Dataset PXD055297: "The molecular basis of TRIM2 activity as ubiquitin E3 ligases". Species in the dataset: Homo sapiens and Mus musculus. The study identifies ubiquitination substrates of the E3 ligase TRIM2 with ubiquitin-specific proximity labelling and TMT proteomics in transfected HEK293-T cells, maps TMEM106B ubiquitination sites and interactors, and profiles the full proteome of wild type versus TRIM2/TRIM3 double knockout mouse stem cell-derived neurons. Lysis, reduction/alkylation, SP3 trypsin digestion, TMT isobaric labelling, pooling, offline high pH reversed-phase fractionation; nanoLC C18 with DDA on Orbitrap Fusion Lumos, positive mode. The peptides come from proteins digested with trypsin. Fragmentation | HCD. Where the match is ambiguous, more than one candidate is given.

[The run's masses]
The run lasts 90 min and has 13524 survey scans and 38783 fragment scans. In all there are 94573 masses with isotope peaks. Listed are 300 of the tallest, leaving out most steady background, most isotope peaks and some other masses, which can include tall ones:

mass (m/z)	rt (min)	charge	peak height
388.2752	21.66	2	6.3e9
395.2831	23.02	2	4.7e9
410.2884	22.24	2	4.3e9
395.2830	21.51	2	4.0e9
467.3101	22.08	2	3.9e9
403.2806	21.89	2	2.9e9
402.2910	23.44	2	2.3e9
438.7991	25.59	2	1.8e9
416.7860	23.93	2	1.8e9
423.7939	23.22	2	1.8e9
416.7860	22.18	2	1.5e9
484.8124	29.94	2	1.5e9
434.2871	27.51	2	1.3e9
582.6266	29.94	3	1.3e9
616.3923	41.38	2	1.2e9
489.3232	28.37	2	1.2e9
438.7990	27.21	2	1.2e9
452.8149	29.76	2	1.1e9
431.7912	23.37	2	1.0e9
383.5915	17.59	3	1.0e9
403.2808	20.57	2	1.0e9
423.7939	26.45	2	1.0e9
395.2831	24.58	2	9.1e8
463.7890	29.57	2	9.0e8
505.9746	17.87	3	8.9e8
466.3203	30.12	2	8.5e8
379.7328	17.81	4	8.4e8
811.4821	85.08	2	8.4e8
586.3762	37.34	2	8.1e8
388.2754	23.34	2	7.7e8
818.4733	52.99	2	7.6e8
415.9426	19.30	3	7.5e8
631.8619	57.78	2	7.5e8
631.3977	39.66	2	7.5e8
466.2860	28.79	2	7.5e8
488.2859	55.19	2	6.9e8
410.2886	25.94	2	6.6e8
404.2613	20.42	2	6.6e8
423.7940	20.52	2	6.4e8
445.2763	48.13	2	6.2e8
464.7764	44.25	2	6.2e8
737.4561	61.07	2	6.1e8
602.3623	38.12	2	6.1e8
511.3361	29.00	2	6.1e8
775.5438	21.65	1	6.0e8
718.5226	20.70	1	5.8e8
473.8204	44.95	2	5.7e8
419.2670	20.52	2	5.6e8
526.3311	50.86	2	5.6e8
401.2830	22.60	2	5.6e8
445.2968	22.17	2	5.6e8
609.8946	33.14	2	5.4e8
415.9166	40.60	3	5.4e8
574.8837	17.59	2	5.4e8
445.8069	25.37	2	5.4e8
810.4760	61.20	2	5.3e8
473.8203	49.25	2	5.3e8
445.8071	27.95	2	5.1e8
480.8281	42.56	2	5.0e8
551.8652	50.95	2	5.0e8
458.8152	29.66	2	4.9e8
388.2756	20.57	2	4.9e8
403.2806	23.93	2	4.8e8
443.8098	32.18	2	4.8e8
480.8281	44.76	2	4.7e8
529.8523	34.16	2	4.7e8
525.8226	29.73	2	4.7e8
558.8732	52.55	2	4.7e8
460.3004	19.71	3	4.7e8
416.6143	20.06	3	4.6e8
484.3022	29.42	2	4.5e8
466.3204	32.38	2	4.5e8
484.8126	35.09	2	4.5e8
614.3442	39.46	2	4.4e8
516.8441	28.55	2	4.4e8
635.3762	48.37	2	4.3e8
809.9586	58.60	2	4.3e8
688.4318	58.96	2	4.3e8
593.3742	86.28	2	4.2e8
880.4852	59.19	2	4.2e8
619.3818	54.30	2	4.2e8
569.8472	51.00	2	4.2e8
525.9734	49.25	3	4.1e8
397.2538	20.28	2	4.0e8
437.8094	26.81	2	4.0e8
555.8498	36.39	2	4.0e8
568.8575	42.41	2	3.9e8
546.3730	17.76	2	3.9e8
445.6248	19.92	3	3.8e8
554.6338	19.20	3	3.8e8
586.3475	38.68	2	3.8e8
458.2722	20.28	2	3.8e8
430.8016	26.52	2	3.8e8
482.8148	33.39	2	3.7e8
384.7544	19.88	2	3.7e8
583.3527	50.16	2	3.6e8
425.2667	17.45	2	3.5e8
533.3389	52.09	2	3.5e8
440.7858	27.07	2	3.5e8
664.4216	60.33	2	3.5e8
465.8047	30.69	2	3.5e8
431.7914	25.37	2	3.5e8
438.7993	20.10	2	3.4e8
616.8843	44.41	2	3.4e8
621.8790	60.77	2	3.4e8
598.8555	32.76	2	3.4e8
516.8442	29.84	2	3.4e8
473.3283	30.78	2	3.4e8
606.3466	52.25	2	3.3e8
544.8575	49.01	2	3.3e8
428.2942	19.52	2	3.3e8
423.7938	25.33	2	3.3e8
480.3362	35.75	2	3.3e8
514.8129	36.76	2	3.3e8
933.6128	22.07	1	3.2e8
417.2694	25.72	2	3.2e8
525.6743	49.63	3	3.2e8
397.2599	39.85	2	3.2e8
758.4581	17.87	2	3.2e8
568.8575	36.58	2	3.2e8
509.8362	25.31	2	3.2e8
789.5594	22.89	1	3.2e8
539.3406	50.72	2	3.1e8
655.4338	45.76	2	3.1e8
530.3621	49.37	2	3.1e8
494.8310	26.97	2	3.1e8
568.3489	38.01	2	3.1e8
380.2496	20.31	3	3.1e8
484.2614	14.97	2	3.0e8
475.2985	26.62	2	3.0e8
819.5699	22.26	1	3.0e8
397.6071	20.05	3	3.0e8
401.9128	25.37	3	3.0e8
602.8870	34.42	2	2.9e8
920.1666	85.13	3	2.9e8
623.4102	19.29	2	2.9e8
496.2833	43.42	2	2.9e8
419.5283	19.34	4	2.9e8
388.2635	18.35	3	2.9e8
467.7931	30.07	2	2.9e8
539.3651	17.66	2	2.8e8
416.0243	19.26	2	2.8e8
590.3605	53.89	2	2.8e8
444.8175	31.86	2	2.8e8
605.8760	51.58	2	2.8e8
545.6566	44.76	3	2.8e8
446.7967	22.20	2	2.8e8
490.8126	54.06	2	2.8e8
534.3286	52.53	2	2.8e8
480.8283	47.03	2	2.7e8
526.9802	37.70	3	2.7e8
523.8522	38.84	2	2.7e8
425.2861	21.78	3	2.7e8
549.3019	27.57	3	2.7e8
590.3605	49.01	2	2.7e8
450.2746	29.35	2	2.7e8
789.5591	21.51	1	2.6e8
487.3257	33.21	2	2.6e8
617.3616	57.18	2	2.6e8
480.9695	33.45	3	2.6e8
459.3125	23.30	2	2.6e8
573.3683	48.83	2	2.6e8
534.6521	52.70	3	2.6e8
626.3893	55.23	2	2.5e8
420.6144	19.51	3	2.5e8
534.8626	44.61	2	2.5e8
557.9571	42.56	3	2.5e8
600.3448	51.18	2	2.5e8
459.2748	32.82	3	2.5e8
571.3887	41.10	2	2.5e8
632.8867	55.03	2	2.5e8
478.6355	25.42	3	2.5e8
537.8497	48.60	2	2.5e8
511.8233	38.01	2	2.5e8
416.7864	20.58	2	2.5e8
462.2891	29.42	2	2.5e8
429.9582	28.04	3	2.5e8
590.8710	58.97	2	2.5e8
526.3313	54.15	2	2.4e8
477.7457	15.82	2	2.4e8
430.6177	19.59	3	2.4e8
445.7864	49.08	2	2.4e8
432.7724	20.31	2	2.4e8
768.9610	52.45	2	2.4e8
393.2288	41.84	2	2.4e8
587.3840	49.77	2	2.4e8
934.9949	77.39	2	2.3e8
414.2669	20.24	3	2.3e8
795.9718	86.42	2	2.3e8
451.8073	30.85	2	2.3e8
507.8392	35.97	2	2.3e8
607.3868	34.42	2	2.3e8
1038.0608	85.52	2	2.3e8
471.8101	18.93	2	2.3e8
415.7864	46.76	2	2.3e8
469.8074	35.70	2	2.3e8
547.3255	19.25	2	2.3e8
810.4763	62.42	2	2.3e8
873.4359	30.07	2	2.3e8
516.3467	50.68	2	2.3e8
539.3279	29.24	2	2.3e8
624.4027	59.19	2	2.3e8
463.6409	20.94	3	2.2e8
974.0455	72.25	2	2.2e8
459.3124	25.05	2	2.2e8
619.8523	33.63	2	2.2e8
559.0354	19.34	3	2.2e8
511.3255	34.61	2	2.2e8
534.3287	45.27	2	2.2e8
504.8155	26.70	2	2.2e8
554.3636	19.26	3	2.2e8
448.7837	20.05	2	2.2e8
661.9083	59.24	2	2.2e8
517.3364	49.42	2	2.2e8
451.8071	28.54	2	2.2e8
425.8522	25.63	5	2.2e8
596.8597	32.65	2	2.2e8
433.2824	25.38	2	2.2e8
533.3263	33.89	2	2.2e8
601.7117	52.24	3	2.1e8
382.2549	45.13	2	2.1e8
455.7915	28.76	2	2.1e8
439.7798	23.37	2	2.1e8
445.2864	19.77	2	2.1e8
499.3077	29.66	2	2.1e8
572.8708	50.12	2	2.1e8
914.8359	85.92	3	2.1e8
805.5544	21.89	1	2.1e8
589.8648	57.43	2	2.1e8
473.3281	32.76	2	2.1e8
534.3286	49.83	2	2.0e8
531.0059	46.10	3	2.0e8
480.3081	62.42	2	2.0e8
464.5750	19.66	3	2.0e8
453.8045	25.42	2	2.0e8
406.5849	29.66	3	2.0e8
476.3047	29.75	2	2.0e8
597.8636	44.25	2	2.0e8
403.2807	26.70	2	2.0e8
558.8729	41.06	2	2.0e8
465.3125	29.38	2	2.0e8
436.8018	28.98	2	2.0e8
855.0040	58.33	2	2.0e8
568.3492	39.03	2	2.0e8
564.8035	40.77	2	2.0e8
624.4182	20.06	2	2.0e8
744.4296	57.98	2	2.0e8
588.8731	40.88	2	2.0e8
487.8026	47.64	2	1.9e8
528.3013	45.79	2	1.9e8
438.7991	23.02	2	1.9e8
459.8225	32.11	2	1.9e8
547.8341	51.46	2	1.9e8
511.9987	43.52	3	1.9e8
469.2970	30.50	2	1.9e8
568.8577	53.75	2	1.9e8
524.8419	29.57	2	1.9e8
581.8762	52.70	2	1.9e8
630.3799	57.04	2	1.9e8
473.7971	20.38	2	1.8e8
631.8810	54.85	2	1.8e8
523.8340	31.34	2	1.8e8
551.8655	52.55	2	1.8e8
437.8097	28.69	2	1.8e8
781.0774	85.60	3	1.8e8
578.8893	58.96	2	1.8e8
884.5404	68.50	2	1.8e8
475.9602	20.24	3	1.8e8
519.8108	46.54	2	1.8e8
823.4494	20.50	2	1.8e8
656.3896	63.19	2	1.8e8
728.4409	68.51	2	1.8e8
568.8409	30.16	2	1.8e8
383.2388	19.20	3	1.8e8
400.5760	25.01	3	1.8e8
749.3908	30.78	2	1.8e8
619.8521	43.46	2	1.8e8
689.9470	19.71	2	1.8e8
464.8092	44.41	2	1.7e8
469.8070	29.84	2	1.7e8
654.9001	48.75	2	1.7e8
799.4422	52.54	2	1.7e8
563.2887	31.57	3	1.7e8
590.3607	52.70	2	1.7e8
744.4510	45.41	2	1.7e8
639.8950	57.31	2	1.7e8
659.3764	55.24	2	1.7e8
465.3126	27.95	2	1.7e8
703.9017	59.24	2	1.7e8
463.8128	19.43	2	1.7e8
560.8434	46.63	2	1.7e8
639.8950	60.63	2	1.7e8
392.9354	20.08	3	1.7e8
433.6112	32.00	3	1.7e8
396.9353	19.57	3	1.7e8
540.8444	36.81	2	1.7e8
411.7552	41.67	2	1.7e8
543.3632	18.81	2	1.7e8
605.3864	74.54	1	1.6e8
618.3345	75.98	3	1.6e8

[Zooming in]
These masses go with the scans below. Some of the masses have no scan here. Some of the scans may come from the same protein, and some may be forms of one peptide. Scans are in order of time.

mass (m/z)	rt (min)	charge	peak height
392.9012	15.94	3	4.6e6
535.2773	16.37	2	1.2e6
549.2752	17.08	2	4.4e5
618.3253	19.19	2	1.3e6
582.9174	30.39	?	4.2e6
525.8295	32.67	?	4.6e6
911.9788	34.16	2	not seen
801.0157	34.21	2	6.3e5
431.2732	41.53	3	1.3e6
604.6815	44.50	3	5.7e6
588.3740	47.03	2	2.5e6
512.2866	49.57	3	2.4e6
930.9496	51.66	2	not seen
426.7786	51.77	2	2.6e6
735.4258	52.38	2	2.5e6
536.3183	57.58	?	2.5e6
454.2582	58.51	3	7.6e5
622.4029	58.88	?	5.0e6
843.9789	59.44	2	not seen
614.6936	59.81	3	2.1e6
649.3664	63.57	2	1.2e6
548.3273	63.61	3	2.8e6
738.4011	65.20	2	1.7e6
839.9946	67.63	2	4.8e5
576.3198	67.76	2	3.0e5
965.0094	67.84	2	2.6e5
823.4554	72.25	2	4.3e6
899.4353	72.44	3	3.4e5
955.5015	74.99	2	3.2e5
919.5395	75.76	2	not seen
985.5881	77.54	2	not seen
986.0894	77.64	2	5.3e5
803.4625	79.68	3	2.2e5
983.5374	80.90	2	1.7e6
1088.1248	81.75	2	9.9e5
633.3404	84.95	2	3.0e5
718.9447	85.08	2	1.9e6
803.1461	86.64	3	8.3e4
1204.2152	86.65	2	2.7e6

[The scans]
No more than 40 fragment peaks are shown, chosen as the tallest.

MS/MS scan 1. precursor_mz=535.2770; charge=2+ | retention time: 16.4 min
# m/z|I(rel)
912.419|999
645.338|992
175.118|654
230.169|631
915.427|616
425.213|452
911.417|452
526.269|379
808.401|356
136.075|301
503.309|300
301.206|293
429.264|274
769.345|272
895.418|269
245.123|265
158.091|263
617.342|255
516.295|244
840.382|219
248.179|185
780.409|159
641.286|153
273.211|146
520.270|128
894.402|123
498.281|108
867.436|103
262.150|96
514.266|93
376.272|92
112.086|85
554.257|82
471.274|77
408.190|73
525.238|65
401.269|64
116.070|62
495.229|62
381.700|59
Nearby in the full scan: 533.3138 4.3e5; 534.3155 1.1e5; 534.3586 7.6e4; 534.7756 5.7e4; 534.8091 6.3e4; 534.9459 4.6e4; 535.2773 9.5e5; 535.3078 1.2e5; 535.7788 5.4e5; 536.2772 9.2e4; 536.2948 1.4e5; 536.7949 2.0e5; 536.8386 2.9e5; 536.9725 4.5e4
Fragment assignments: {"y1+": 175.118, "y2+": 262.150, "y3+": 425.213, "y4+": 554.257, "y5+": 641.286, "y6+": 769.345, "b1+": 301.206, "b2+": 429.264, "b3+": 516.295, "b4+": 645.338, "b5+": 808.401, "y1-NH3+": 158.091, "y2-NH3+": 245.123, "y3-NH3+": 408.190, "b3-H2O+": 498.281, "a1+": 273.211, "a2+": 401.269, "a4+": 617.342, "a5+": 780.409, "p-H2O++": 526.269, "imm R-NH3": 112.086, "imm Y": 136.075, "intact tag": 230.169}
Rank 1: (+229.16)-AQSEYSR, 99%

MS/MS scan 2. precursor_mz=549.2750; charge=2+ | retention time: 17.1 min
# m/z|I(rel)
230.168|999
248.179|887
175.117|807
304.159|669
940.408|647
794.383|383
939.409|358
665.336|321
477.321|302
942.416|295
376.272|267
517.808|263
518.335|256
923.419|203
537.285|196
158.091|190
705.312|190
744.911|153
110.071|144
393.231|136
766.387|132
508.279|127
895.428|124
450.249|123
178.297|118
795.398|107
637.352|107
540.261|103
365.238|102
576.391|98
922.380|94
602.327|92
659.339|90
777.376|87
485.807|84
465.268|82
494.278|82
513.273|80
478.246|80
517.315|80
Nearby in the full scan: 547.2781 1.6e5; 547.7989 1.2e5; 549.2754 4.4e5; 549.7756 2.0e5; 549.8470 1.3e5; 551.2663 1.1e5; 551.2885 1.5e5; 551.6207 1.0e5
Fragment assignments: {"y1+": 175.117, "y2+": 304.159, "y6+": 705.312, "b1+": 393.231, "b2+": 450.249, "b3+": 537.285, "b4+": 665.336, "b5+": 794.383, "b6+": 923.419, "y1-NH3+": 158.091, "a1+": 365.238, "a5+": 766.387, "a6+": 895.428, "p-H2O++": 540.261, "intact tag": 230.168}
Rank 1: (+229.16)-YGSQEER, 98%

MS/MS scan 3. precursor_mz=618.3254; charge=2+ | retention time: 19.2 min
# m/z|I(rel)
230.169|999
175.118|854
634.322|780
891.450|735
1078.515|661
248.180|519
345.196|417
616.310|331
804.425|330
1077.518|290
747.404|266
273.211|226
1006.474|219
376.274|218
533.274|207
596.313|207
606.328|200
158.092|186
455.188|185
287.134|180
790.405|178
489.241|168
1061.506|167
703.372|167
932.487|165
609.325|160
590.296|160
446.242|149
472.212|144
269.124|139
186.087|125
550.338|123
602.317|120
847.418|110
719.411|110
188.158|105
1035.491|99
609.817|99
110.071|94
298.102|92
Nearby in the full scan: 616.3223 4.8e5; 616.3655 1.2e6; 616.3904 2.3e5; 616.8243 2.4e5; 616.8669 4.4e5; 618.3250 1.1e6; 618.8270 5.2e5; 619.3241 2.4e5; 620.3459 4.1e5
Fragment assignments: {"y1+": 175.118, "y4+": 489.241, "y5+": 602.317, "y6+": 703.372, "y7+": 790.405, "y8+": 891.450, "b1+": 345.196, "b2+": 446.242, "b3+": 533.274, "b4+": 634.322, "b5+": 747.404, "b6+": 804.425, "b7+": 932.487, "y1-NH3+": 158.092, "y2-NH3+": 287.134, "y4-NH3+": 472.212, "b4-H2O+": 616.310, "a4+": 606.328, "a5+": 719.411, "p-H2O++": 609.325, "p-NH3++": 609.817, "internal GQ": 186.087, "intact tag": 230.169}
Rank 1: (+229.16)-DTSTIGQER, 99%

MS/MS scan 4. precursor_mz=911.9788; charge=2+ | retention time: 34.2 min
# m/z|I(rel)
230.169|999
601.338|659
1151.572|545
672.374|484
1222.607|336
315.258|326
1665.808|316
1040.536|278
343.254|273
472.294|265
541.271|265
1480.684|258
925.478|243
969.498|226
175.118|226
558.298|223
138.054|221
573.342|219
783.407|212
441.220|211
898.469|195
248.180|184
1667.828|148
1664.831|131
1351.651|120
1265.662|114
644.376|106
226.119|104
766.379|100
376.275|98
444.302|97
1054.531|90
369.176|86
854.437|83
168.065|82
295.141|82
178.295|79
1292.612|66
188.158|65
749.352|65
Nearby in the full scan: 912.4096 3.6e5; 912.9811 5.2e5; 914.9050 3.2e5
Fragment assignments: {"y1+": 175.118, "y5+": 558.298, "y7+": 783.407, "y8+": 854.437, "y9+": 925.478, "y10+": 1054.531, "y11+": 1151.572, "y12+": 1222.607, "y13+": 1351.651, "y14+": 1480.684, "b1+": 343.254, "b2+": 472.294, "b3+": 601.338, "b4+": 672.374, "b6+": 898.469, "b7+": 969.498, "b8+": 1040.536, "b10+": 1265.662, "y5-NH3+": 541.271, "y7-NH3+": 766.379, "a1+": 315.258, "a2+": 444.302, "a3+": 573.342, "a4+": 644.376, "internal PQ": 226.119, "internal APEA": 369.176, "intact tag": 230.169}
Rank 1: (+229.16)-IEEAPEAAPQPSQAR, 99%

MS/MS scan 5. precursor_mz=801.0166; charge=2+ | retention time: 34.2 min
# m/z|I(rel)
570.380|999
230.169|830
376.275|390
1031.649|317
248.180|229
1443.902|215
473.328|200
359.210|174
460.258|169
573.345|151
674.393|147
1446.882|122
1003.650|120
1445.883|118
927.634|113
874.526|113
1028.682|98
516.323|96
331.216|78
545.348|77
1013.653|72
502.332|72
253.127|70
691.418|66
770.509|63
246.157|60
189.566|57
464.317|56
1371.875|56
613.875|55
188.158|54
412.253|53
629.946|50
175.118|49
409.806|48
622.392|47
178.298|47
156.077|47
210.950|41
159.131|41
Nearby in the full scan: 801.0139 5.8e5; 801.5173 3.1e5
Fragment assignments: {"y1+": 376.275, "y2+": 473.328, "y3+": 570.380, "y4+": 927.634, "y4++": 464.317, "y5+": 1028.682, "b1+": 359.210, "b2+": 460.258, "b3+": 573.345, "b4+": 674.393, "b5+": 1031.649, "b5++": 516.323, "a1+": 331.216, "a3+": 545.348, "a5+": 1003.650, "intact tag": 230.169}
Rank 1: (+229.16)-ETITK(+229.16)PPK(+229.16), 99%

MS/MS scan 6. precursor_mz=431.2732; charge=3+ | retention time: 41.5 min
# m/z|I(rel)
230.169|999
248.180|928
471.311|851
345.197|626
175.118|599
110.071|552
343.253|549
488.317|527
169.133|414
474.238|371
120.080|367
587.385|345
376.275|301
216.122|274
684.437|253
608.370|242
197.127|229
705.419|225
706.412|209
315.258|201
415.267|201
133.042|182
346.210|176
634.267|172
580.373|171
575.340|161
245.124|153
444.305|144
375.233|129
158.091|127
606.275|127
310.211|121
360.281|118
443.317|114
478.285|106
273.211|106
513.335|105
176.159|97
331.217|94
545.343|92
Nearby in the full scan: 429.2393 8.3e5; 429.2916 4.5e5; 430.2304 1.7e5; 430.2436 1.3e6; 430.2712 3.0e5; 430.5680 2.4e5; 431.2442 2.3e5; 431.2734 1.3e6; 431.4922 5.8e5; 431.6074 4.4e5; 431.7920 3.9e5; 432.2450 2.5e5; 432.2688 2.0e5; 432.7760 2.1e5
Fragment assignments: {"y1+": 175.118, "y3+": 375.233, "y4+": 488.317, "y5+": 587.385, "y6+": 684.437, "b1+": 343.253, "b2+": 471.311, "b3+": 608.370, "b4+": 705.419, "y1-NH3+": 158.091, "y2-NH3+": 245.124, "a1+": 315.258, "a2+": 443.317, "a3+": 580.373, "internal PV-CO": 169.133, "internal PV": 197.127, "internal PVL": 310.211, "imm H": 110.071, "intact tag": 230.169}
Rank 1: (+229.16)-LQHPVLLSR, 99%

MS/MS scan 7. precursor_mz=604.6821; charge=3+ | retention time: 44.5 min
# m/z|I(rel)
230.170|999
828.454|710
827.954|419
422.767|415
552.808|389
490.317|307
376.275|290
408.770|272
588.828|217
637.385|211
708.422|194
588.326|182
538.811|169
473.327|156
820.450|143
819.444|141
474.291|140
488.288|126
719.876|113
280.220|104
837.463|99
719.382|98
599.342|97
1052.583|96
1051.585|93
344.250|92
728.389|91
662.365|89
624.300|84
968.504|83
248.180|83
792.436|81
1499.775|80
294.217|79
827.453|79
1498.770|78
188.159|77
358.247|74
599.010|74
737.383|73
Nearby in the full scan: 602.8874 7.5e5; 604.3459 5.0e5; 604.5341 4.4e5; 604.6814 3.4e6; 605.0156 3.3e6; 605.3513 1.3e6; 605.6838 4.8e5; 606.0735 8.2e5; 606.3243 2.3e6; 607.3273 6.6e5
Fragment assignments: {"y1+": 376.275, "y2+": 490.317, "y3+": 637.385, "y4+": 708.422, "y5+": 837.463, "y6+": 968.504, "b1++": 294.217, "b2++": 358.247, "b3++": 422.767, "b4++": 488.288, "b5++": 552.808, "b6++": 588.326, "p-NH3+++": 599.010, "intact tag": 230.170, "b6++ isotope": 588.828, "p-NH3+++ isotope": 599.342}
Rank 1: (+229.16)-K(+229.16)QEMEAFNK(+229.16), 99%

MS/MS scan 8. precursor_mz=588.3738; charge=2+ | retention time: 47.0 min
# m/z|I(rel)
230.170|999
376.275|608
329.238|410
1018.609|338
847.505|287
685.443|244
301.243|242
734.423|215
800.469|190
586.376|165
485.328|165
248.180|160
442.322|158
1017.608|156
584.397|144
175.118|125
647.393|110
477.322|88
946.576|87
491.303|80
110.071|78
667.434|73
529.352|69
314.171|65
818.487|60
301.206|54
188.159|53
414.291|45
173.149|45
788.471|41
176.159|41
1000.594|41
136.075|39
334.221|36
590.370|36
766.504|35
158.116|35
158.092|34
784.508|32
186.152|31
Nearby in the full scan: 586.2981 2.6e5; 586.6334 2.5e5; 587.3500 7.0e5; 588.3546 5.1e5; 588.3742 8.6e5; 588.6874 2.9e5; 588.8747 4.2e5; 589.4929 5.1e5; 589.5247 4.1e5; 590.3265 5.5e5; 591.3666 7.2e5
Fragment assignments: {"y1+": 376.275, "y2+": 491.303, "y3+": 590.370, "y4+": 647.393, "y5+": 734.423, "y6+": 847.505, "b1+": 329.238, "b2+": 442.322, "b3+": 529.352, "b4+": 586.376, "b5+": 685.443, "b6+": 800.469, "b5-H2O+": 667.434, "a1+": 301.243, "intact tag": 230.170}
Rank 1: (+229.16)-VLSGVDK(+229.16), 99%

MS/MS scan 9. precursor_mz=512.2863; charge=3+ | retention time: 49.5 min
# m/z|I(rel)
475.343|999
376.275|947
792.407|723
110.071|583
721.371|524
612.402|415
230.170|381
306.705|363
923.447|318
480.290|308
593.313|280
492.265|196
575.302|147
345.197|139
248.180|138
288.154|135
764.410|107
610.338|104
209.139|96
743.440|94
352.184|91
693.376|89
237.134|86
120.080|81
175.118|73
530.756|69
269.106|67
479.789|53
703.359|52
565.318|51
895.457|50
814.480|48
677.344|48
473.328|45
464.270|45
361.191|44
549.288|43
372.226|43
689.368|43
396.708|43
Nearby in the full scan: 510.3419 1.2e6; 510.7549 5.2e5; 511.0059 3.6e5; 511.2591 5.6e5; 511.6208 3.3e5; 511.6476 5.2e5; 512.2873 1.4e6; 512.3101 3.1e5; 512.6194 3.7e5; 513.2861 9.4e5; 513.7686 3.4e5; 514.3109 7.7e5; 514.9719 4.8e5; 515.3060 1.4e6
Fragment assignments: {"y1+": 376.275, "y2+": 475.343, "y3+": 612.402, "y3++": 306.705, "y4+": 743.440, "y4++": 372.226, "y5+": 814.480, "b1+": 345.197, "b2+": 492.265, "b3+": 593.313, "b4+": 721.371, "b5+": 792.407, "b6+": 923.447, "b7++": 530.756, "b3-H2O+": 575.302, "b4-H2O+": 703.359, "a2+": 464.270, "a3+": 565.318, "a4+": 693.376, "a5+": 764.410, "a6+": 895.457, "internal HV-CO": 209.139, "internal HV": 237.134, "internal MH": 269.106, "imm H": 110.071, "imm F": 120.080, "intact tag": 230.170}
Rank 1: (+229.16)-DFTQAMHVK(+229.16), 99%

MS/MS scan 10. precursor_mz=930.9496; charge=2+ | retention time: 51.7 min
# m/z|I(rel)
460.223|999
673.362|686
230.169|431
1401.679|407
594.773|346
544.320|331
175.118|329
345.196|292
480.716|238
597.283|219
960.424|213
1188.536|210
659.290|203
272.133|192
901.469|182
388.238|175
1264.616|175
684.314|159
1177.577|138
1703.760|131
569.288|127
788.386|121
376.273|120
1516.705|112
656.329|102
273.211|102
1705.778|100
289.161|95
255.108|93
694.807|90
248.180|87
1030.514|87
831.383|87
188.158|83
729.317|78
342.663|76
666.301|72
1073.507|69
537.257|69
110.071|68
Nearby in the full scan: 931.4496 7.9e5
Fragment assignments: {"y1+": 175.118, "y2+": 289.161, "y5+": 544.320, "y6+": 673.362, "y7+": 788.386, "y8+": 901.469, "y9+": 1030.514, "y10+": 1177.577, "y11+": 1264.616, "y12+": 1401.679, "y13+": 1516.705, "b1+": 345.196, "b2+": 460.223, "b3+": 597.283, "b4+": 684.314, "b5+": 831.383, "b6+": 960.424, "b7+": 1073.507, "b7++": 537.257, "b8+": 1188.536, "b8++": 594.773, "b9++": 659.290, "b10++": 694.807, "y2-NH3+": 272.133, "y6-NH3+": 656.329, "b4-H2O+": 666.301, "a3+": 569.288, "imm H": 110.071, "intact tag": 230.169}
Rank 1: (+229.16)-DDHSFELDEAALNR, 99%

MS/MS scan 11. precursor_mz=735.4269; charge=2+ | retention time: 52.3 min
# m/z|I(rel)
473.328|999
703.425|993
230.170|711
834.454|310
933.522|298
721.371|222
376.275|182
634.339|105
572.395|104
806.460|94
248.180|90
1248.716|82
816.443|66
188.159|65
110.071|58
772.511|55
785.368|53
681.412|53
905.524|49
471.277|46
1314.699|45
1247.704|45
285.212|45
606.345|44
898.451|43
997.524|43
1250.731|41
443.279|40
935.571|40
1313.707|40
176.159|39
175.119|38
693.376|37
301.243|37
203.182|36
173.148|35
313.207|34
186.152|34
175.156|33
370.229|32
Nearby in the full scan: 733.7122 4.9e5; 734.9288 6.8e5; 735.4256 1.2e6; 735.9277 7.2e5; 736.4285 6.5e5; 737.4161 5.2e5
Fragment assignments: {"y1+": 376.275, "y2+": 473.328, "y3+": 572.395, "y5+": 772.511, "y6+": 935.571, "b5+": 785.368, "b6+": 898.451, "b7+": 997.524, "b2-CH4SO+": 370.229, "b3-CH4SO+": 471.277, "b4-CH4SO+": 634.339, "b5-CH4SO+": 721.371, "b6-CH4SO+": 834.454, "b7-CH4SO+": 933.522, "p-CH4SO++": 703.425, "intact tag": 230.170}
Rank 1: (+229.16)-M(+15.99)GTYSLVPK(+229.16), 99%

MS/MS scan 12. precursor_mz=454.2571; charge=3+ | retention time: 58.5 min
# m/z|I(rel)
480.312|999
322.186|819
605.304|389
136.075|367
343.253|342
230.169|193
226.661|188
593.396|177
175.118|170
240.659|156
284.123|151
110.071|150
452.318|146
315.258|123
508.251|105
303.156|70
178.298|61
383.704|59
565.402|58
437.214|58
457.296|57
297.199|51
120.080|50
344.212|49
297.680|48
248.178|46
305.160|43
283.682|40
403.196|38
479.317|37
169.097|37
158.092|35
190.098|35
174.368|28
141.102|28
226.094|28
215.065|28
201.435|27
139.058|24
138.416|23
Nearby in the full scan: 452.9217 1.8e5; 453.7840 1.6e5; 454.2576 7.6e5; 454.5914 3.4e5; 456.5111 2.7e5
Fragment assignments: {"y1+": 175.118, "y2+": 322.186, "y3+": 437.214, "y4+": 508.251, "y5+": 605.304, "y5++": 303.156, "b1+": 343.253, "b2+": 480.312, "b2++": 240.659, "b3+": 593.396, "b3++": 297.199, "y1-NH3+": 158.092, "y2-NH3+": 305.160, "a1+": 315.258, "a2+": 452.318, "a3+": 565.402, "internal PA-CO": 141.102, "internal PA": 169.097, "internal PAD": 284.123, "imm H": 110.071, "imm F": 120.080, "imm Y": 136.075, "intact tag": 230.169}
Rank 1: (+229.16)-LHLYPADFR, 99%

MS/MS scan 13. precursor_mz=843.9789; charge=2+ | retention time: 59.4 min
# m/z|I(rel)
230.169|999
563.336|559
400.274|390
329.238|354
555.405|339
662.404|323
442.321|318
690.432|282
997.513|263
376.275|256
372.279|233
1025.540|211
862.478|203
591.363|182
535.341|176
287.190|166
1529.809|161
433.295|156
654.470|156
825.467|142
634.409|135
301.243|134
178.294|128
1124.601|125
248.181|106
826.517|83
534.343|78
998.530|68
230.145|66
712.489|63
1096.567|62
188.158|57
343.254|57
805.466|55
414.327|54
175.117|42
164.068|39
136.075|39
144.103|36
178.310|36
Fragment assignments: {"y1+": 376.275, "y2+": 433.295, "y3+": 534.343, "y4+": 591.363, "y5+": 690.432, "y7+": 862.478, "y8+": 1025.540, "y9+": 1124.601, "b1+": 287.190, "b2+": 400.274, "b3+": 563.336, "b4+": 662.404, "b5+": 825.467, "b7+": 997.513, "a2+": 372.279, "a3+": 535.341, "a4+": 634.409, "imm Y": 136.075, "intact tag": 230.169}
Rank 1: (+229.16)-GLYVYGDVGTGK(+229.16), 99%

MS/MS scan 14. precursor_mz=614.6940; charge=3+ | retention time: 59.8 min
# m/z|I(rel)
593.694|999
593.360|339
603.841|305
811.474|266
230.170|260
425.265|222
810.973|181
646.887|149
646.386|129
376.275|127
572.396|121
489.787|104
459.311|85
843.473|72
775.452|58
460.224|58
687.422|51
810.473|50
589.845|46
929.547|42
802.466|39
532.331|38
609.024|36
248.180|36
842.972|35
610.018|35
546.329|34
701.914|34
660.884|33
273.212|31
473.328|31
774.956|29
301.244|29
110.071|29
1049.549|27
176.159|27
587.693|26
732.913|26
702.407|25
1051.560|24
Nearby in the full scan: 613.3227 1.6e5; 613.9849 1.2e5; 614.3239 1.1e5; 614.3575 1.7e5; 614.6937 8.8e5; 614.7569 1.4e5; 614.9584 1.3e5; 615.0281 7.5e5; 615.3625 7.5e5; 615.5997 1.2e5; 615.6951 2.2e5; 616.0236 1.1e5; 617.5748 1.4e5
Fragment assignments: {"y1+": 376.275, "b3++": 425.265, "b4++": 489.787, "b5++": 546.329, "b6++": 603.841, "y2-CH4SO+": 459.311, "y3-CH4SO+": 572.396, "y4-CH4SO+": 687.422, "y6-CH4SO+": 929.547, "p-CH4SO+++": 593.360, "intact tag": 230.170}
Rank 1: (+229.16)-FK(+229.16)DELDIM(+15.99)K(+229.16), 99%

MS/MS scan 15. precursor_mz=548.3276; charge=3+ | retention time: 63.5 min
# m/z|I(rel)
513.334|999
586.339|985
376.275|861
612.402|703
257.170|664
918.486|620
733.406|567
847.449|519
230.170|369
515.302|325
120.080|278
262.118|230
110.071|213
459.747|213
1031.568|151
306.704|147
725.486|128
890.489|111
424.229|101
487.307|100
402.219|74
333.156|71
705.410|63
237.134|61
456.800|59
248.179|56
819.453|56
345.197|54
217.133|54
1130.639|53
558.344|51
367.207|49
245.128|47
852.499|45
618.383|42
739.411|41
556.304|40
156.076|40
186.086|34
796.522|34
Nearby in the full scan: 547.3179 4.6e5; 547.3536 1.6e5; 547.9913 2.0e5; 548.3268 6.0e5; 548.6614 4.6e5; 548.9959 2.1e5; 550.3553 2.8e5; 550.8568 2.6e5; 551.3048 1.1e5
Fragment assignments: {"y1+": 376.275, "y2+": 513.334, "y2++": 257.170, "y3+": 612.402, "y3++": 306.704, "y4+": 725.486, "y5+": 796.522, "b1+": 345.197, "b2+": 402.219, "b3+": 515.302, "b4+": 586.339, "b5+": 733.406, "b6+": 847.449, "b7+": 918.486, "b8+": 1031.568, "b9+": 1130.639, "a3+": 487.307, "a4+": 558.344, "a5+": 705.410, "a6+": 819.453, "a7+": 890.489, "internal NA": 186.086, "internal VH": 237.134, "internal FN": 262.118, "internal AFN": 333.156, "imm H": 110.071, "imm F": 120.080, "intact tag": 230.170}
Rank 1: (+229.16)-DGLAFNAIVHK(+229.16), 99%

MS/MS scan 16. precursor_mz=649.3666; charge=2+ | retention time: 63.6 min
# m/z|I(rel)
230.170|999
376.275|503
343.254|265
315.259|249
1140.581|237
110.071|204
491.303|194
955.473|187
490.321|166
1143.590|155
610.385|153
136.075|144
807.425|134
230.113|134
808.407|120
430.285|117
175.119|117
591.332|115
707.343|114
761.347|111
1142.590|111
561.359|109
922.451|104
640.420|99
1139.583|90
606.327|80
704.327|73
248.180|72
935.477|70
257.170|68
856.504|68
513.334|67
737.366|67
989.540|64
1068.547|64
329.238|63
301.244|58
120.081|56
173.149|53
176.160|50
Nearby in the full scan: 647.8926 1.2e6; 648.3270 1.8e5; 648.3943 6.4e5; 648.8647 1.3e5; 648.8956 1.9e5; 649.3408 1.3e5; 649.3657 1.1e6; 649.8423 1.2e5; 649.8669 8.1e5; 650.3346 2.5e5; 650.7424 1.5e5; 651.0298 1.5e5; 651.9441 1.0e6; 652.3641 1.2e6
Fragment assignments: {"y1+": 376.275, "y2+": 491.303, "y3+": 606.327, "y4+": 737.366, "y5+": 808.407, "y6+": 955.473, "b1+": 343.254, "b2+": 490.321, "b3+": 561.359, "b5+": 807.425, "b6+": 922.451, "a1+": 315.259, "imm F": 120.081, "intact tag": 230.170}
Rank 1: (+229.16)-IFAMDDK(+229.16), 99%

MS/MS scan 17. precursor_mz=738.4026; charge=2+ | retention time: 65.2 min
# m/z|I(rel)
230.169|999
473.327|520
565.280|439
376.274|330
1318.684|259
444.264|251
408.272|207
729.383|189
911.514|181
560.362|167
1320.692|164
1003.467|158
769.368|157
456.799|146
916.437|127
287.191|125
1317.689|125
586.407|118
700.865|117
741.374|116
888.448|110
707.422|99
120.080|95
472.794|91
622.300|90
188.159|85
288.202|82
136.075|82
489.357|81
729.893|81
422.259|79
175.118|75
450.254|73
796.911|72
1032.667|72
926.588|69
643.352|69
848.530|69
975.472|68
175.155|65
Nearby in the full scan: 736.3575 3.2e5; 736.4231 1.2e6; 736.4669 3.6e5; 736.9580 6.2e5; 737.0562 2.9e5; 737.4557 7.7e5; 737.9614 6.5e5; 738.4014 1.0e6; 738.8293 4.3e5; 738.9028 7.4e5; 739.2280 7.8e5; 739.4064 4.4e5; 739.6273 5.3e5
Fragment assignments: {"y1+": 376.274, "y2+": 473.327, "y3+": 560.362, "y4+": 707.422, "y6+": 911.514, "b1+": 287.191, "b2+": 450.254, "b3+": 565.280, "b4+": 622.300, "b5+": 769.368, "b6+": 916.437, "b7+": 1003.467, "a2+": 422.259, "a5+": 741.374, "a6+": 888.448, "a7+": 975.472, "imm F": 120.080, "imm Y": 136.075, "intact tag": 230.169}
Rank 1: (+229.16)-GYDGFFSPK(+229.16), 99%

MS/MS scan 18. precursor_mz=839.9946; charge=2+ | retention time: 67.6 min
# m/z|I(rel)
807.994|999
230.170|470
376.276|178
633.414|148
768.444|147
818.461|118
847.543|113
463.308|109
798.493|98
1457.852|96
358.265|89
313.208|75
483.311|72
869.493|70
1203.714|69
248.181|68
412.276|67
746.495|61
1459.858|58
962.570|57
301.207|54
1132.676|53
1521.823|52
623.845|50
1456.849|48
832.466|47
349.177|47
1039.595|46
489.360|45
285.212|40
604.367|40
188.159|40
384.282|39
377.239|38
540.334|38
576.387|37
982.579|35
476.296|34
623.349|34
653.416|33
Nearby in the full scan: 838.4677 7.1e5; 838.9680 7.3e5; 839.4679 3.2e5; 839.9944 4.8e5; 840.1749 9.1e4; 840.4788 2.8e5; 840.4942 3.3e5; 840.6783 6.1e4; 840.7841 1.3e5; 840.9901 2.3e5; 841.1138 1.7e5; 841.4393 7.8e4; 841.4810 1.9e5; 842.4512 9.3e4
Fragment assignments: {"y1+": 376.276, "y2+": 463.308, "y3+": 576.387, "y4+": 633.414, "y5+": 746.495, "y6+": 847.543, "y7+": 962.570, "y9+": 1132.676, "y10+": 1203.714, "y1-H2O+": 358.265, "b2-CH4SO+": 412.276, "b3-CH4SO+": 483.311, "b4-CH4SO+": 540.334, "b5-CH4SO+": 653.416, "b6-CH4SO+": 768.444, "b7-CH4SO+": 869.493, "b8-CH4SO+": 982.579, "b9-CH4SO+": 1039.595, "p-CH4SO++": 807.994, "intact tag": 230.170}
Rank 1: (+229.16)-M(+15.99)VAGLDTIGLSK(+229.16), 99%

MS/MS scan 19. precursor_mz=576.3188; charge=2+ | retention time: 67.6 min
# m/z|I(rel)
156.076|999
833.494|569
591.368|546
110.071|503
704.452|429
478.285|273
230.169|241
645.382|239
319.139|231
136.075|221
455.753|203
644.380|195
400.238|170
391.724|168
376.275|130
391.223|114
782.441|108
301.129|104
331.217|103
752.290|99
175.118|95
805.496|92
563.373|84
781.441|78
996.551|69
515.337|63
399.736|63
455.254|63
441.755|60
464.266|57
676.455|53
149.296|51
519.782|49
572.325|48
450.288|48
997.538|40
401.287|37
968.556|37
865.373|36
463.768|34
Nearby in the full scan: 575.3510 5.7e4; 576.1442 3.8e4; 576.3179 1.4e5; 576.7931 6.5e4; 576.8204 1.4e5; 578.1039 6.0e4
Fragment assignments: {"y1+": 156.076, "y2+": 319.139, "b1+": 331.217, "b2+": 478.285, "b3+": 591.368, "b4+": 704.452, "b5+": 833.494, "b6+": 996.551, "y2-H2O+": 301.129, "a2+": 450.288, "a3+": 563.373, "a4+": 676.455, "a5+": 805.496, "a6+": 968.556, "imm H": 110.071, "imm Y": 136.075, "intact tag": 230.169}
Rank 1: (+229.16)-TFLLEYH, 98%

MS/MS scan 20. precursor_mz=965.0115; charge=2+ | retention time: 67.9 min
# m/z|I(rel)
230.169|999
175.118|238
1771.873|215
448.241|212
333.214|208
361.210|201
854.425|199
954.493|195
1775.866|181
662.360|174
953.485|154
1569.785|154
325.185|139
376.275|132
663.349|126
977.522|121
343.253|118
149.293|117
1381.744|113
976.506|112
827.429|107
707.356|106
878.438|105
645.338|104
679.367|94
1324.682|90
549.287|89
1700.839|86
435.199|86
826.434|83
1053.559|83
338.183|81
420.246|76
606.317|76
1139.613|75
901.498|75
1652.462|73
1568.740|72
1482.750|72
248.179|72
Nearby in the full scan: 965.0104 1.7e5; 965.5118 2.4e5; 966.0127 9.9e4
Fragment assignments: {"y1+": 175.118, "y2+": 338.183, "y5+": 662.360, "y8+": 976.506, "b1+": 361.210, "b2+": 448.241, "b3+": 549.287, "b4+": 606.317, "b5+": 707.356, "b6+": 854.425, "b7+": 953.485, "y3-NH3+": 435.199, "y5-NH3+": 645.338, "a1+": 333.214, "a2+": 420.246, "a5+": 679.367, "a6+": 826.434, "internal PLN": 325.185, "intact tag": 230.169}
Rank 1: (+229.16)-MSTGTFVVSQPLNYR, 99%

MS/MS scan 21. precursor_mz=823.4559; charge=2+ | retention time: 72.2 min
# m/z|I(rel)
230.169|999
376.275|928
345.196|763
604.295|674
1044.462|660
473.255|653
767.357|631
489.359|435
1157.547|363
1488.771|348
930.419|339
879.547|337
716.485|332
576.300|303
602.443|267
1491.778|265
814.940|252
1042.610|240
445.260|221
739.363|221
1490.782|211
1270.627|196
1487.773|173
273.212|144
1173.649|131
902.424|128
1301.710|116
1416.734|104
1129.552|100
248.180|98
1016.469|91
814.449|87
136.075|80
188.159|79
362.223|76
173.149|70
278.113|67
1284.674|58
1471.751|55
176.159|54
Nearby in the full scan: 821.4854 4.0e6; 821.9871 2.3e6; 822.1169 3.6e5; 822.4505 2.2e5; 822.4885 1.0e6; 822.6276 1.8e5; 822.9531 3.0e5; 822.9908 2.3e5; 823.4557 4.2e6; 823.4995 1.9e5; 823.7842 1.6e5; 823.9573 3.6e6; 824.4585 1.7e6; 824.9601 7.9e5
Fragment assignments: {"y1+": 376.275, "y2+": 489.359, "y3+": 602.443, "y4+": 716.485, "y5+": 879.547, "y6+": 1042.610, "y7+": 1173.649, "y8+": 1301.710, "b1+": 345.196, "b2+": 473.255, "b3+": 604.295, "b4+": 767.357, "b5+": 930.419, "b6+": 1044.462, "b7+": 1157.547, "b8+": 1270.627, "y8-NH3+": 1284.674, "a2+": 445.260, "a3+": 576.300, "a4+": 739.363, "a5+": 902.424, "a6+": 1016.469, "a7+": 1129.552, "p-H2O++": 814.449, "p-NH3++": 814.940, "internal YN": 278.113, "imm Y": 136.075, "intact tag": 230.169}
Rank 1: (+229.16)-DQMYYNLLK(+229.16), 99%

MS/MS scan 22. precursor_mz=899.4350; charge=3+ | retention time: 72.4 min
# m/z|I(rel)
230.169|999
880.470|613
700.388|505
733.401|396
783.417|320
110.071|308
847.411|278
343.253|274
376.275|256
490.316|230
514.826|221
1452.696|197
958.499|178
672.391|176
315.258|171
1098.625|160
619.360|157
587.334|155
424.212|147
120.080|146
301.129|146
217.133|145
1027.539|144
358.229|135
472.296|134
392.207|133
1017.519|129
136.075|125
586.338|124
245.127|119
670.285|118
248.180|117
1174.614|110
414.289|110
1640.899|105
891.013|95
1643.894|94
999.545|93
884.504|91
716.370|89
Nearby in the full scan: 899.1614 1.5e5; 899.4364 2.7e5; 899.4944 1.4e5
Fragment assignments: {"y1+": 376.275, "y2+": 490.316, "y3+": 619.360, "y4+": 733.401, "y5+": 880.470, "y6+": 1017.519, "b1+": 343.253, "b2+": 472.296, "b3+": 586.338, "b5+": 847.411, "y4-NH3+": 716.370, "b5-CH4SO+": 783.417, "b7-CH4SO+": 1027.539, "b8-CH4SO+": 1174.614, "b10-CH4SO+": 1452.696, "a1+": 315.258, "internal PF-CO": 217.133, "internal PF": 245.127, "internal YH": 301.129, "internal PFFYD": 670.285, "imm H": 110.071, "imm F": 120.080, "imm Y": 136.075, "intact tag": 230.169}
Rank 1: (+229.16)-LENNM(+15.99)PFFYDYHFNENK(+229.16), 99%

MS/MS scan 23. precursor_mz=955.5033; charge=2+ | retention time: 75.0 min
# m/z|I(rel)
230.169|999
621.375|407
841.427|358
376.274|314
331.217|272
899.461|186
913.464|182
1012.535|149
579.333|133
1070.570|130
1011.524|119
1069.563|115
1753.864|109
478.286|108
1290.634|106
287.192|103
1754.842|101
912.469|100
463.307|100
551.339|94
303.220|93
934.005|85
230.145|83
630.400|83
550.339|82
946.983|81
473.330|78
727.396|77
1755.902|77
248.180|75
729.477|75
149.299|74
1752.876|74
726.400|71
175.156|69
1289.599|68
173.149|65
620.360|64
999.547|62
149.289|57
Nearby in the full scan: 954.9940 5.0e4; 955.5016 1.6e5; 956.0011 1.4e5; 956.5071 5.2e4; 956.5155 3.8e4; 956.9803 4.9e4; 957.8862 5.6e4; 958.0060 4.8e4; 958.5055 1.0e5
Fragment assignments: {"y1+": 376.274, "y2+": 463.307, "y3+": 550.339, "y4+": 621.375, "y6+": 899.461, "y8+": 1069.563, "b1+": 331.217, "b2+": 478.286, "b3+": 579.333, "b4+": 726.400, "b5+": 841.427, "b6+": 912.469, "b7+": 1011.524, "a1+": 303.220, "a3+": 551.339, "p-NH3++": 946.983, "intact tag": 230.169, "b7+ isotope": 1012.535, "y8+ isotope": 1070.570}
Rank 1: (+229.16)-TFTFDAVYDASSK(+229.16), 99%

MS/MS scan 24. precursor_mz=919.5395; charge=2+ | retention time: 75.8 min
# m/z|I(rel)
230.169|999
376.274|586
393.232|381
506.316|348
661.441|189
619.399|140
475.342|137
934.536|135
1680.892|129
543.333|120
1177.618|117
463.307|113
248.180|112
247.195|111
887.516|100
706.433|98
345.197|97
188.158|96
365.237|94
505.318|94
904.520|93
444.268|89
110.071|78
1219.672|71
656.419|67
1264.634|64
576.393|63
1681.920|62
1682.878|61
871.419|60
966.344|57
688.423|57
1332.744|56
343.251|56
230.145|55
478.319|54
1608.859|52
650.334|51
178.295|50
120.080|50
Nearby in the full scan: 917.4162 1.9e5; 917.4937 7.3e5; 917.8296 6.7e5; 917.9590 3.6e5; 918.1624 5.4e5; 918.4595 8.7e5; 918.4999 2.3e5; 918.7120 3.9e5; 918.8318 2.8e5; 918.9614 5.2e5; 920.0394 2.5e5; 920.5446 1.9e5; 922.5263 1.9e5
Fragment assignments: {"y1+": 376.274, "y2+": 475.342, "y4+": 661.441, "y6+": 904.520, "y9+": 1219.672, "y10+": 1332.744, "b1+": 393.232, "b2+": 506.316, "b3+": 619.399, "b4+": 706.433, "b6+": 934.536, "b8+": 1177.618, "b4-H2O+": 688.423, "a1+": 365.237, "a2+": 478.319, "intact tag": 230.169}
Rank 1: (+229.16)-YIISLDQDSVVK(+229.16), 99%

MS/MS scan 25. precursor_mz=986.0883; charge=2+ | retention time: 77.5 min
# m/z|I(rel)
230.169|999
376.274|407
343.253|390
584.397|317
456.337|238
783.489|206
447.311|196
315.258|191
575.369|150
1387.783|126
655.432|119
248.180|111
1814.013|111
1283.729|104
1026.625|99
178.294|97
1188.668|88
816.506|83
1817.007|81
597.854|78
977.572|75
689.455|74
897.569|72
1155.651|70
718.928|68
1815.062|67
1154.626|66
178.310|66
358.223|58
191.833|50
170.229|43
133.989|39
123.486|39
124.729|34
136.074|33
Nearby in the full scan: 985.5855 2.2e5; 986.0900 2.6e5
Fragment assignments: {"y1+": 376.274, "y2+": 447.311, "y3+": 575.369, "y5+": 816.506, "b1+": 343.253, "b2+": 456.337, "b3+": 584.397, "b4+": 655.432, "b5+": 783.489, "a1+": 315.258, "intact tag": 230.169}
Rank 1: (+229.16)-LLQAQLEEQLQAK(+229.16) picked at isotope +1, 99%

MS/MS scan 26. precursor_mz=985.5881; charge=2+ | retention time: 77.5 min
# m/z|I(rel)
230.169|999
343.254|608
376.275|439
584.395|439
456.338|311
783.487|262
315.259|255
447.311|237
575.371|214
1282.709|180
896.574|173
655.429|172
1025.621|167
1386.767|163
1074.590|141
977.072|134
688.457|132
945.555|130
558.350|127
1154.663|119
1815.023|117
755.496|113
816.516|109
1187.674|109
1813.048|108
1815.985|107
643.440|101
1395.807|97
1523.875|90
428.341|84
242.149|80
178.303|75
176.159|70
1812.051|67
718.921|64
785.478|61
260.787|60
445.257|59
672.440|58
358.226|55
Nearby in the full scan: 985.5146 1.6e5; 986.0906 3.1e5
Fragment assignments: {"y1+": 376.275, "y2+": 447.311, "y3+": 575.371, "y4+": 688.457, "y5+": 816.516, "y6+": 945.555, "y7+": 1074.590, "y8+": 1187.674, "y10+": 1386.767, "b1+": 343.254, "b2+": 456.338, "b3+": 584.395, "b4+": 655.429, "b5+": 783.487, "b6+": 896.574, "b7+": 1025.621, "b8+": 1154.663, "b9+": 1282.709, "b10+": 1395.807, "b11+": 1523.875, "y3-NH3+": 558.350, "a1+": 315.259, "a2+": 428.341, "a5+": 755.496, "p-NH3++": 977.072, "internal LQ": 242.149, "intact tag": 230.169}
Rank 1: (+229.16)-LLQAQLEEQLQAK(+229.16), 99%

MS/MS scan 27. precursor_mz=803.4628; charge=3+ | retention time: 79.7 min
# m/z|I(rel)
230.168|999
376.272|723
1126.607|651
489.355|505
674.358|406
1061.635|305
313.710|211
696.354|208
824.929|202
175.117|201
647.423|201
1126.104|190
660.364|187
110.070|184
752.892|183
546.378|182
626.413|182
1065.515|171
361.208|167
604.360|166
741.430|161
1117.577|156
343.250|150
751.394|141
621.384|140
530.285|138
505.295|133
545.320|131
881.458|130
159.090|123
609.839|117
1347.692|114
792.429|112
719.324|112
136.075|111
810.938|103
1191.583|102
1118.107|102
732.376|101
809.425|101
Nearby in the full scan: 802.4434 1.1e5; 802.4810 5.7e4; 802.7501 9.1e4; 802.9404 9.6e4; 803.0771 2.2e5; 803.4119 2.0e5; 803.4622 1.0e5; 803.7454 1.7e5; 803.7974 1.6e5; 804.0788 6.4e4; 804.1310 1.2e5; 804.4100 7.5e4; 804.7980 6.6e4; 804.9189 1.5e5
Fragment assignments: {"y1+": 376.272, "y2+": 489.355, "y3+": 546.378, "y4+": 647.423, "y8+": 1061.635, "y10++": 660.364, "b1+": 361.208, "b4+": 732.376, "b5++": 545.320, "b6++": 609.839, "b7++": 674.358, "b9++": 751.394, "b10++": 824.929, "intact tag": 230.168}
Rank 1: (+229.16)-MLEEK(+229.16)EEPGFLTGLK(+229.16), 99%

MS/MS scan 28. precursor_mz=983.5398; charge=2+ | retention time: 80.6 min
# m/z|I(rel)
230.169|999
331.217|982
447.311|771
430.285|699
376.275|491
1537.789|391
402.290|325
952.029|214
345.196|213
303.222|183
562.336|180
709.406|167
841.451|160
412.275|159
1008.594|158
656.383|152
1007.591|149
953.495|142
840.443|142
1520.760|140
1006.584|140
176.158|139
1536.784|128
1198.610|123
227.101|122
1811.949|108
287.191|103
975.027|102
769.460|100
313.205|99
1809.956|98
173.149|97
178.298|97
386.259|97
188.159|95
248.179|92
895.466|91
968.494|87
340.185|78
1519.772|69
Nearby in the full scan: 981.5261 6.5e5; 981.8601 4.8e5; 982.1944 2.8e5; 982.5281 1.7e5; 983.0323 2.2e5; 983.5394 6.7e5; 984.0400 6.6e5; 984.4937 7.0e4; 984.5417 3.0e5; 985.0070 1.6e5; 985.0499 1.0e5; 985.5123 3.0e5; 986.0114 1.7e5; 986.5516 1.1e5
Fragment assignments: {"y1+": 376.275, "y2+": 447.311, "y3+": 562.336, "y4+": 709.406, "y5+": 840.443, "y6+": 968.494, "y11+": 1536.784, "b1+": 331.217, "b2+": 430.285, "b4+": 656.383, "b5+": 769.460, "b11+": 1519.772, "b2-H2O+": 412.275, "a1+": 303.222, "a2+": 402.290, "p-NH3++": 975.027, "internal PE": 227.101, "internal PEL": 340.185, "intact tag": 230.169}
Rank 1: (+229.16)-TVPELTQQMFDAK(+229.16), 99%

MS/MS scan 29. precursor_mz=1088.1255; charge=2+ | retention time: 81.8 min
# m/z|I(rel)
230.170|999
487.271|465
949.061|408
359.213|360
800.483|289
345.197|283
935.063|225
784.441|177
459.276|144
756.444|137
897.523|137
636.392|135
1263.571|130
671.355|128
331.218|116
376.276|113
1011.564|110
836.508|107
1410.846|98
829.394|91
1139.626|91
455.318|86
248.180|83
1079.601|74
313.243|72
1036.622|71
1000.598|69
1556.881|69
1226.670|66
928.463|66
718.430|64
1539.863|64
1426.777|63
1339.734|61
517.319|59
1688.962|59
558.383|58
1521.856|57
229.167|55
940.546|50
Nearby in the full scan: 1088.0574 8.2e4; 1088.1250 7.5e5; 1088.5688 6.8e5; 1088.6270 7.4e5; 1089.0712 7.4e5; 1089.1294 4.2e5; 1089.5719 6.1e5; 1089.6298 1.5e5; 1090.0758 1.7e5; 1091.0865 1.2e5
Fragment assignments: {"y3+": 636.392, "y5+": 836.508, "y7+": 1036.622, "b1+": 359.213, "b2+": 487.271, "b4+": 671.355, "b5+": 784.441, "b6+": 897.523, "b7+": 1011.564, "b8+": 1139.626, "b10+": 1339.734, "b11+": 1426.777, "b12+": 1539.863, "b13++": 949.061, "b12-H2O+": 1521.856, "b13-NH3++": 940.546, "a1+": 331.218, "a2+": 459.276, "a5+": 756.444, "p-NH3++": 1079.601, "internal K(+229.16)P": 455.318, "internal SLK(+229.16)": 558.383, "intact tag": 230.170}
Rank 1: (+229.16)-EQPSLLNQSLSLK(+229.16)PY, 50%; or (+229.16)-EQPSILNQSLSLK(+229.16)PY, 50%
The sequence fits with Ile and with Leu.

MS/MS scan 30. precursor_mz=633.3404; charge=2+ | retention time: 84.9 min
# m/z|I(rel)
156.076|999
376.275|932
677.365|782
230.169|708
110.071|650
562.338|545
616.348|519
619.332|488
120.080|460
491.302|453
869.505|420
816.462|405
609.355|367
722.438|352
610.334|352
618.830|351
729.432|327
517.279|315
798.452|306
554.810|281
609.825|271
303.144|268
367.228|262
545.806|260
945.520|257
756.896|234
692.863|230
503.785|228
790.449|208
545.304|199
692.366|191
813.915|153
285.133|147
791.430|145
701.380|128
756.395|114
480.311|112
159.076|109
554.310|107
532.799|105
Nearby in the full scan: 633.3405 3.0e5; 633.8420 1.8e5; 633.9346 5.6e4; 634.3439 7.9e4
Fragment assignments: {"y1+": 156.076, "y2+": 303.144, "b3+": 517.279, "b4+": 616.348, "b5+": 729.432, "b6+": 816.462, "y2-H2O+": 285.133, "b6-H2O+": 798.452, "b7-H2O+": 945.520, "imm H": 110.071, "imm F": 120.080, "intact tag": 230.169}
Rank 1: (+229.16)-DATVLSFFH, 99%

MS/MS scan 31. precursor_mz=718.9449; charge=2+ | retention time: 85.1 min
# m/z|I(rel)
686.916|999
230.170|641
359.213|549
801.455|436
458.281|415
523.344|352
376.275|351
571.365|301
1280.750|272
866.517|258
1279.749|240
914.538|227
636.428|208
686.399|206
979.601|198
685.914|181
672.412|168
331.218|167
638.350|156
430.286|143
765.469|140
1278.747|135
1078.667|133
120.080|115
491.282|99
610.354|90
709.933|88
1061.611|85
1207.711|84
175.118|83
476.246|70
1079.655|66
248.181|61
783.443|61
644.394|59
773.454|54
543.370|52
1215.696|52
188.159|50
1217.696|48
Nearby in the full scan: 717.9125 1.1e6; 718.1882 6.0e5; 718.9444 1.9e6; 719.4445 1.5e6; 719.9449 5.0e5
Fragment assignments: {"y1+": 376.275, "y2+": 523.344, "y3+": 636.428, "y4+": 765.469, "y5+": 866.517, "y6+": 979.601, "y7+": 1078.667, "b1+": 359.213, "b2+": 458.281, "b3+": 571.365, "b4+": 672.412, "b5+": 801.455, "b6+": 914.538, "b7+": 1061.611, "b5-H2O+": 783.443, "a1+": 331.218, "a2+": 430.286, "a3+": 543.370, "p-H2O++": 709.933, "imm F": 120.080, "intact tag": 230.170}
Rank 1: (+229.16)-EVLTEIFK(+229.16), 99%

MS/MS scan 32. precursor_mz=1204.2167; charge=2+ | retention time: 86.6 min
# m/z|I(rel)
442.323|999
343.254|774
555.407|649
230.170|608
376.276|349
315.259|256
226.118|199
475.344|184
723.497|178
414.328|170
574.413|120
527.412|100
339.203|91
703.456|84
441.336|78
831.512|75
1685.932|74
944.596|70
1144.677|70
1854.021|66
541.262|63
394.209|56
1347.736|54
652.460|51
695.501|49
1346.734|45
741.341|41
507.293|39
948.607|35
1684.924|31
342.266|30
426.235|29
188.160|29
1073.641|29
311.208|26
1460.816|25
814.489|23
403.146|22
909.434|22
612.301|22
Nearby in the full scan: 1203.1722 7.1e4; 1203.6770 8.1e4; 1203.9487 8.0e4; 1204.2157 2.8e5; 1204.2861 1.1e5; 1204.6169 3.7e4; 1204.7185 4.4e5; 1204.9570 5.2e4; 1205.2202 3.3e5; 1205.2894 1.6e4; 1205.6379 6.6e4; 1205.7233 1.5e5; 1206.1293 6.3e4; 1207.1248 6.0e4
Fragment assignments: {"y1+": 376.276, "y2+": 475.344, "y3+": 574.413, "y4+": 703.456, "y5+": 831.512, "y6+": 944.596, "y7+": 1073.641, "y8+": 1144.677, "y10+": 1346.734, "y13+": 1684.924, "b1+": 343.254, "b2+": 442.323, "b3+": 555.407, "b4+": 652.460, "b5+": 723.497, "b7+": 948.607, "y5-NH3+": 814.489, "a1+": 315.259, "a2+": 414.328, "a3+": 527.412, "a5+": 695.501, "internal PQ": 226.118, "internal PQI": 339.203, "internal PAPQ": 394.209, "internal SDAE": 403.146, "internal PQIS": 426.235, "internal PAPQI": 507.293, "internal PQISD": 541.262, "internal PQISDA": 612.301, "intact tag": 230.170, "y10+ isotope": 1347.736}
Rank 1: (+229.16)-LVLPAPQISDAELQEVVK(+229.16), 99%

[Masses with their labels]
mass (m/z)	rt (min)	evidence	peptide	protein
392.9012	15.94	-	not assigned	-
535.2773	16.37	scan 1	(+229.16)-AQSEYSR	Sptbn2
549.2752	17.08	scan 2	(+229.16)-YGSQEER	Smarcad1
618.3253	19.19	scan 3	(+229.16)-DTSTIGQER	Sptbn2
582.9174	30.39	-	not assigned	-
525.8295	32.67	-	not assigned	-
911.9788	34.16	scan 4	(+229.16)-IEEAPEAAPQPSQAR	Smarcad1
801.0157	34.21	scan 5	(+229.16)-ETITK(+229.16)PPK(+229.16)	Efl1
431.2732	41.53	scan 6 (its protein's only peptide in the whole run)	(+229.16)-LQHPVLLSR	Ldlrad3 (rests on one peptide)
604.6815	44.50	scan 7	(+229.16)-K(+229.16)QEMEAFNK(+229.16)	Sptbn2
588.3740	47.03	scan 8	(+229.16)-VLSGVDK(+229.16)	Efl1
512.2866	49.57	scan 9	(+229.16)-DFTQAMHVK(+229.16)	Lrpprc
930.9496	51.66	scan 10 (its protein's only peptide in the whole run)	(+229.16)-DDHSFELDEAALNR	Atl1 (rests on one peptide)
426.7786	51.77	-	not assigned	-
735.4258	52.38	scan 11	(+229.16)-M(+15.99)GTYSLVPK(+229.16)	Ehmt1
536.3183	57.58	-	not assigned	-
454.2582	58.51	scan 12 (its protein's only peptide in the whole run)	(+229.16)-LHLYPADFR	Znf511 (rests on one peptide)
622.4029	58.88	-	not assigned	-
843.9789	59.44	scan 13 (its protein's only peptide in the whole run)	(+229.16)-GLYVYGDVGTGK(+229.16)	Afg1l (rests on one peptide)
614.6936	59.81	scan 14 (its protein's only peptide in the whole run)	(+229.16)-FK(+229.16)DELDIM(+15.99)K(+229.16)	Trappc6b (rests on one peptide)
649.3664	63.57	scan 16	(+229.16)-IFAMDDK(+229.16)	Suclg2
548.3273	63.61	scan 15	(+229.16)-DGLAFNAIVHK(+229.16)	Sptbn2
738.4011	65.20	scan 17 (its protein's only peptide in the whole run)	(+229.16)-GYDGFFSPK(+229.16)	Cnot6l (rests on one peptide)
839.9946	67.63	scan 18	(+229.16)-M(+15.99)VAGLDTIGLSK(+229.16)	Lrpprc
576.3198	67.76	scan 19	(+229.16)-TFLLEYH	Snx6 (or a close relative)
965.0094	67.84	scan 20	(+229.16)-MSTGTFVVSQPLNYR	Aldh9a1
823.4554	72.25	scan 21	(+229.16)-DQMYYNLLK(+229.16)	Lrpprc
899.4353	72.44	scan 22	(+229.16)-LENNM(+15.99)PFFYDYHFNENK(+229.16)	Hectd4
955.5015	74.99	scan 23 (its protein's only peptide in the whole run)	(+229.16)-TFTFDAVYDASSK(+229.16)	Kif3c (rests on one peptide)
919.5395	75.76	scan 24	(+229.16)-YIISLDQDSVVK(+229.16)	Ptgfrn
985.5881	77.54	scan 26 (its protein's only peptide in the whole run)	(+229.16)-LLQAQLEEQLQAK(+229.16)	Crocc (rests on one peptide)
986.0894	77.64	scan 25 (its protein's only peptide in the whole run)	(+229.16)-LLQAQLEEQLQAK(+229.16) picked at isotope +1	Crocc (rests on one peptide)
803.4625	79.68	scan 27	(+229.16)-MLEEK(+229.16)EEPGFLTGLK(+229.16)	Hectd4
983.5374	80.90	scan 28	(+229.16)-TVPELTQQMFDAK(+229.16)	Tubb4b (or a close relative)
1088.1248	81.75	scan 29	(+229.16)-EQPSLLNQSLSLK(+229.16)PY (I or L uncertain)	Smarcad1
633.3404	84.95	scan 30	(+229.16)-DATVLSFFH	Lrpprc
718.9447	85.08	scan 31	(+229.16)-EVLTEIFK(+229.16)	Hectd4
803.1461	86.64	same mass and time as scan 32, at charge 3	(+229.16)-LVLPAPQISDAELQEVVK(+229.16)	Cdc5l
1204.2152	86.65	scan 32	(+229.16)-LVLPAPQISDAELQEVVK(+229.16)	Cdc5l

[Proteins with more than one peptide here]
- Scans 1, 3, 7 and 15: 4 peptides of Spectrin beta chain (Sptbn2, Q68FG2). These scans cover residues 207-217, 1117-1123, 1742-1750 and 2228-2236 of its 2388 residues.
- Scans 2, 4 and 29: 3 peptides of SWI/SNF-related matrix-associated actin-dependent regulator of chromatin subfamily A containing DEAD/H box 1 (Smarcad1, Q04692). These scans cover residues 17-31, 481-495 and 572-578 of its 1021 residues.
- Scans 5 and 8: 2 peptides of Elongation factor-like GTPase 1 (Efl1, Q8C0D5). These scans cover residues 2-8 and 694-701 of its 1127 residues.
- Scans 9, 18, 21 and 30: 4 peptides of Leucine-rich PPR motif-containing protein, mitochondrial (Lrpprc, Q6PB66). These scans cover residues 782-790, 954-962, 1081-1089 and 1163-1174 of its 1392 residues.
- Scans 22, 27 and 31: 3 peptides of HECT domain E3 ubiquitin protein ligase 4 (Hectd4, E9Q2E4). These scans cover residues 1045-1059, 1403-1419 and 3673-3680 of its 4418 residues.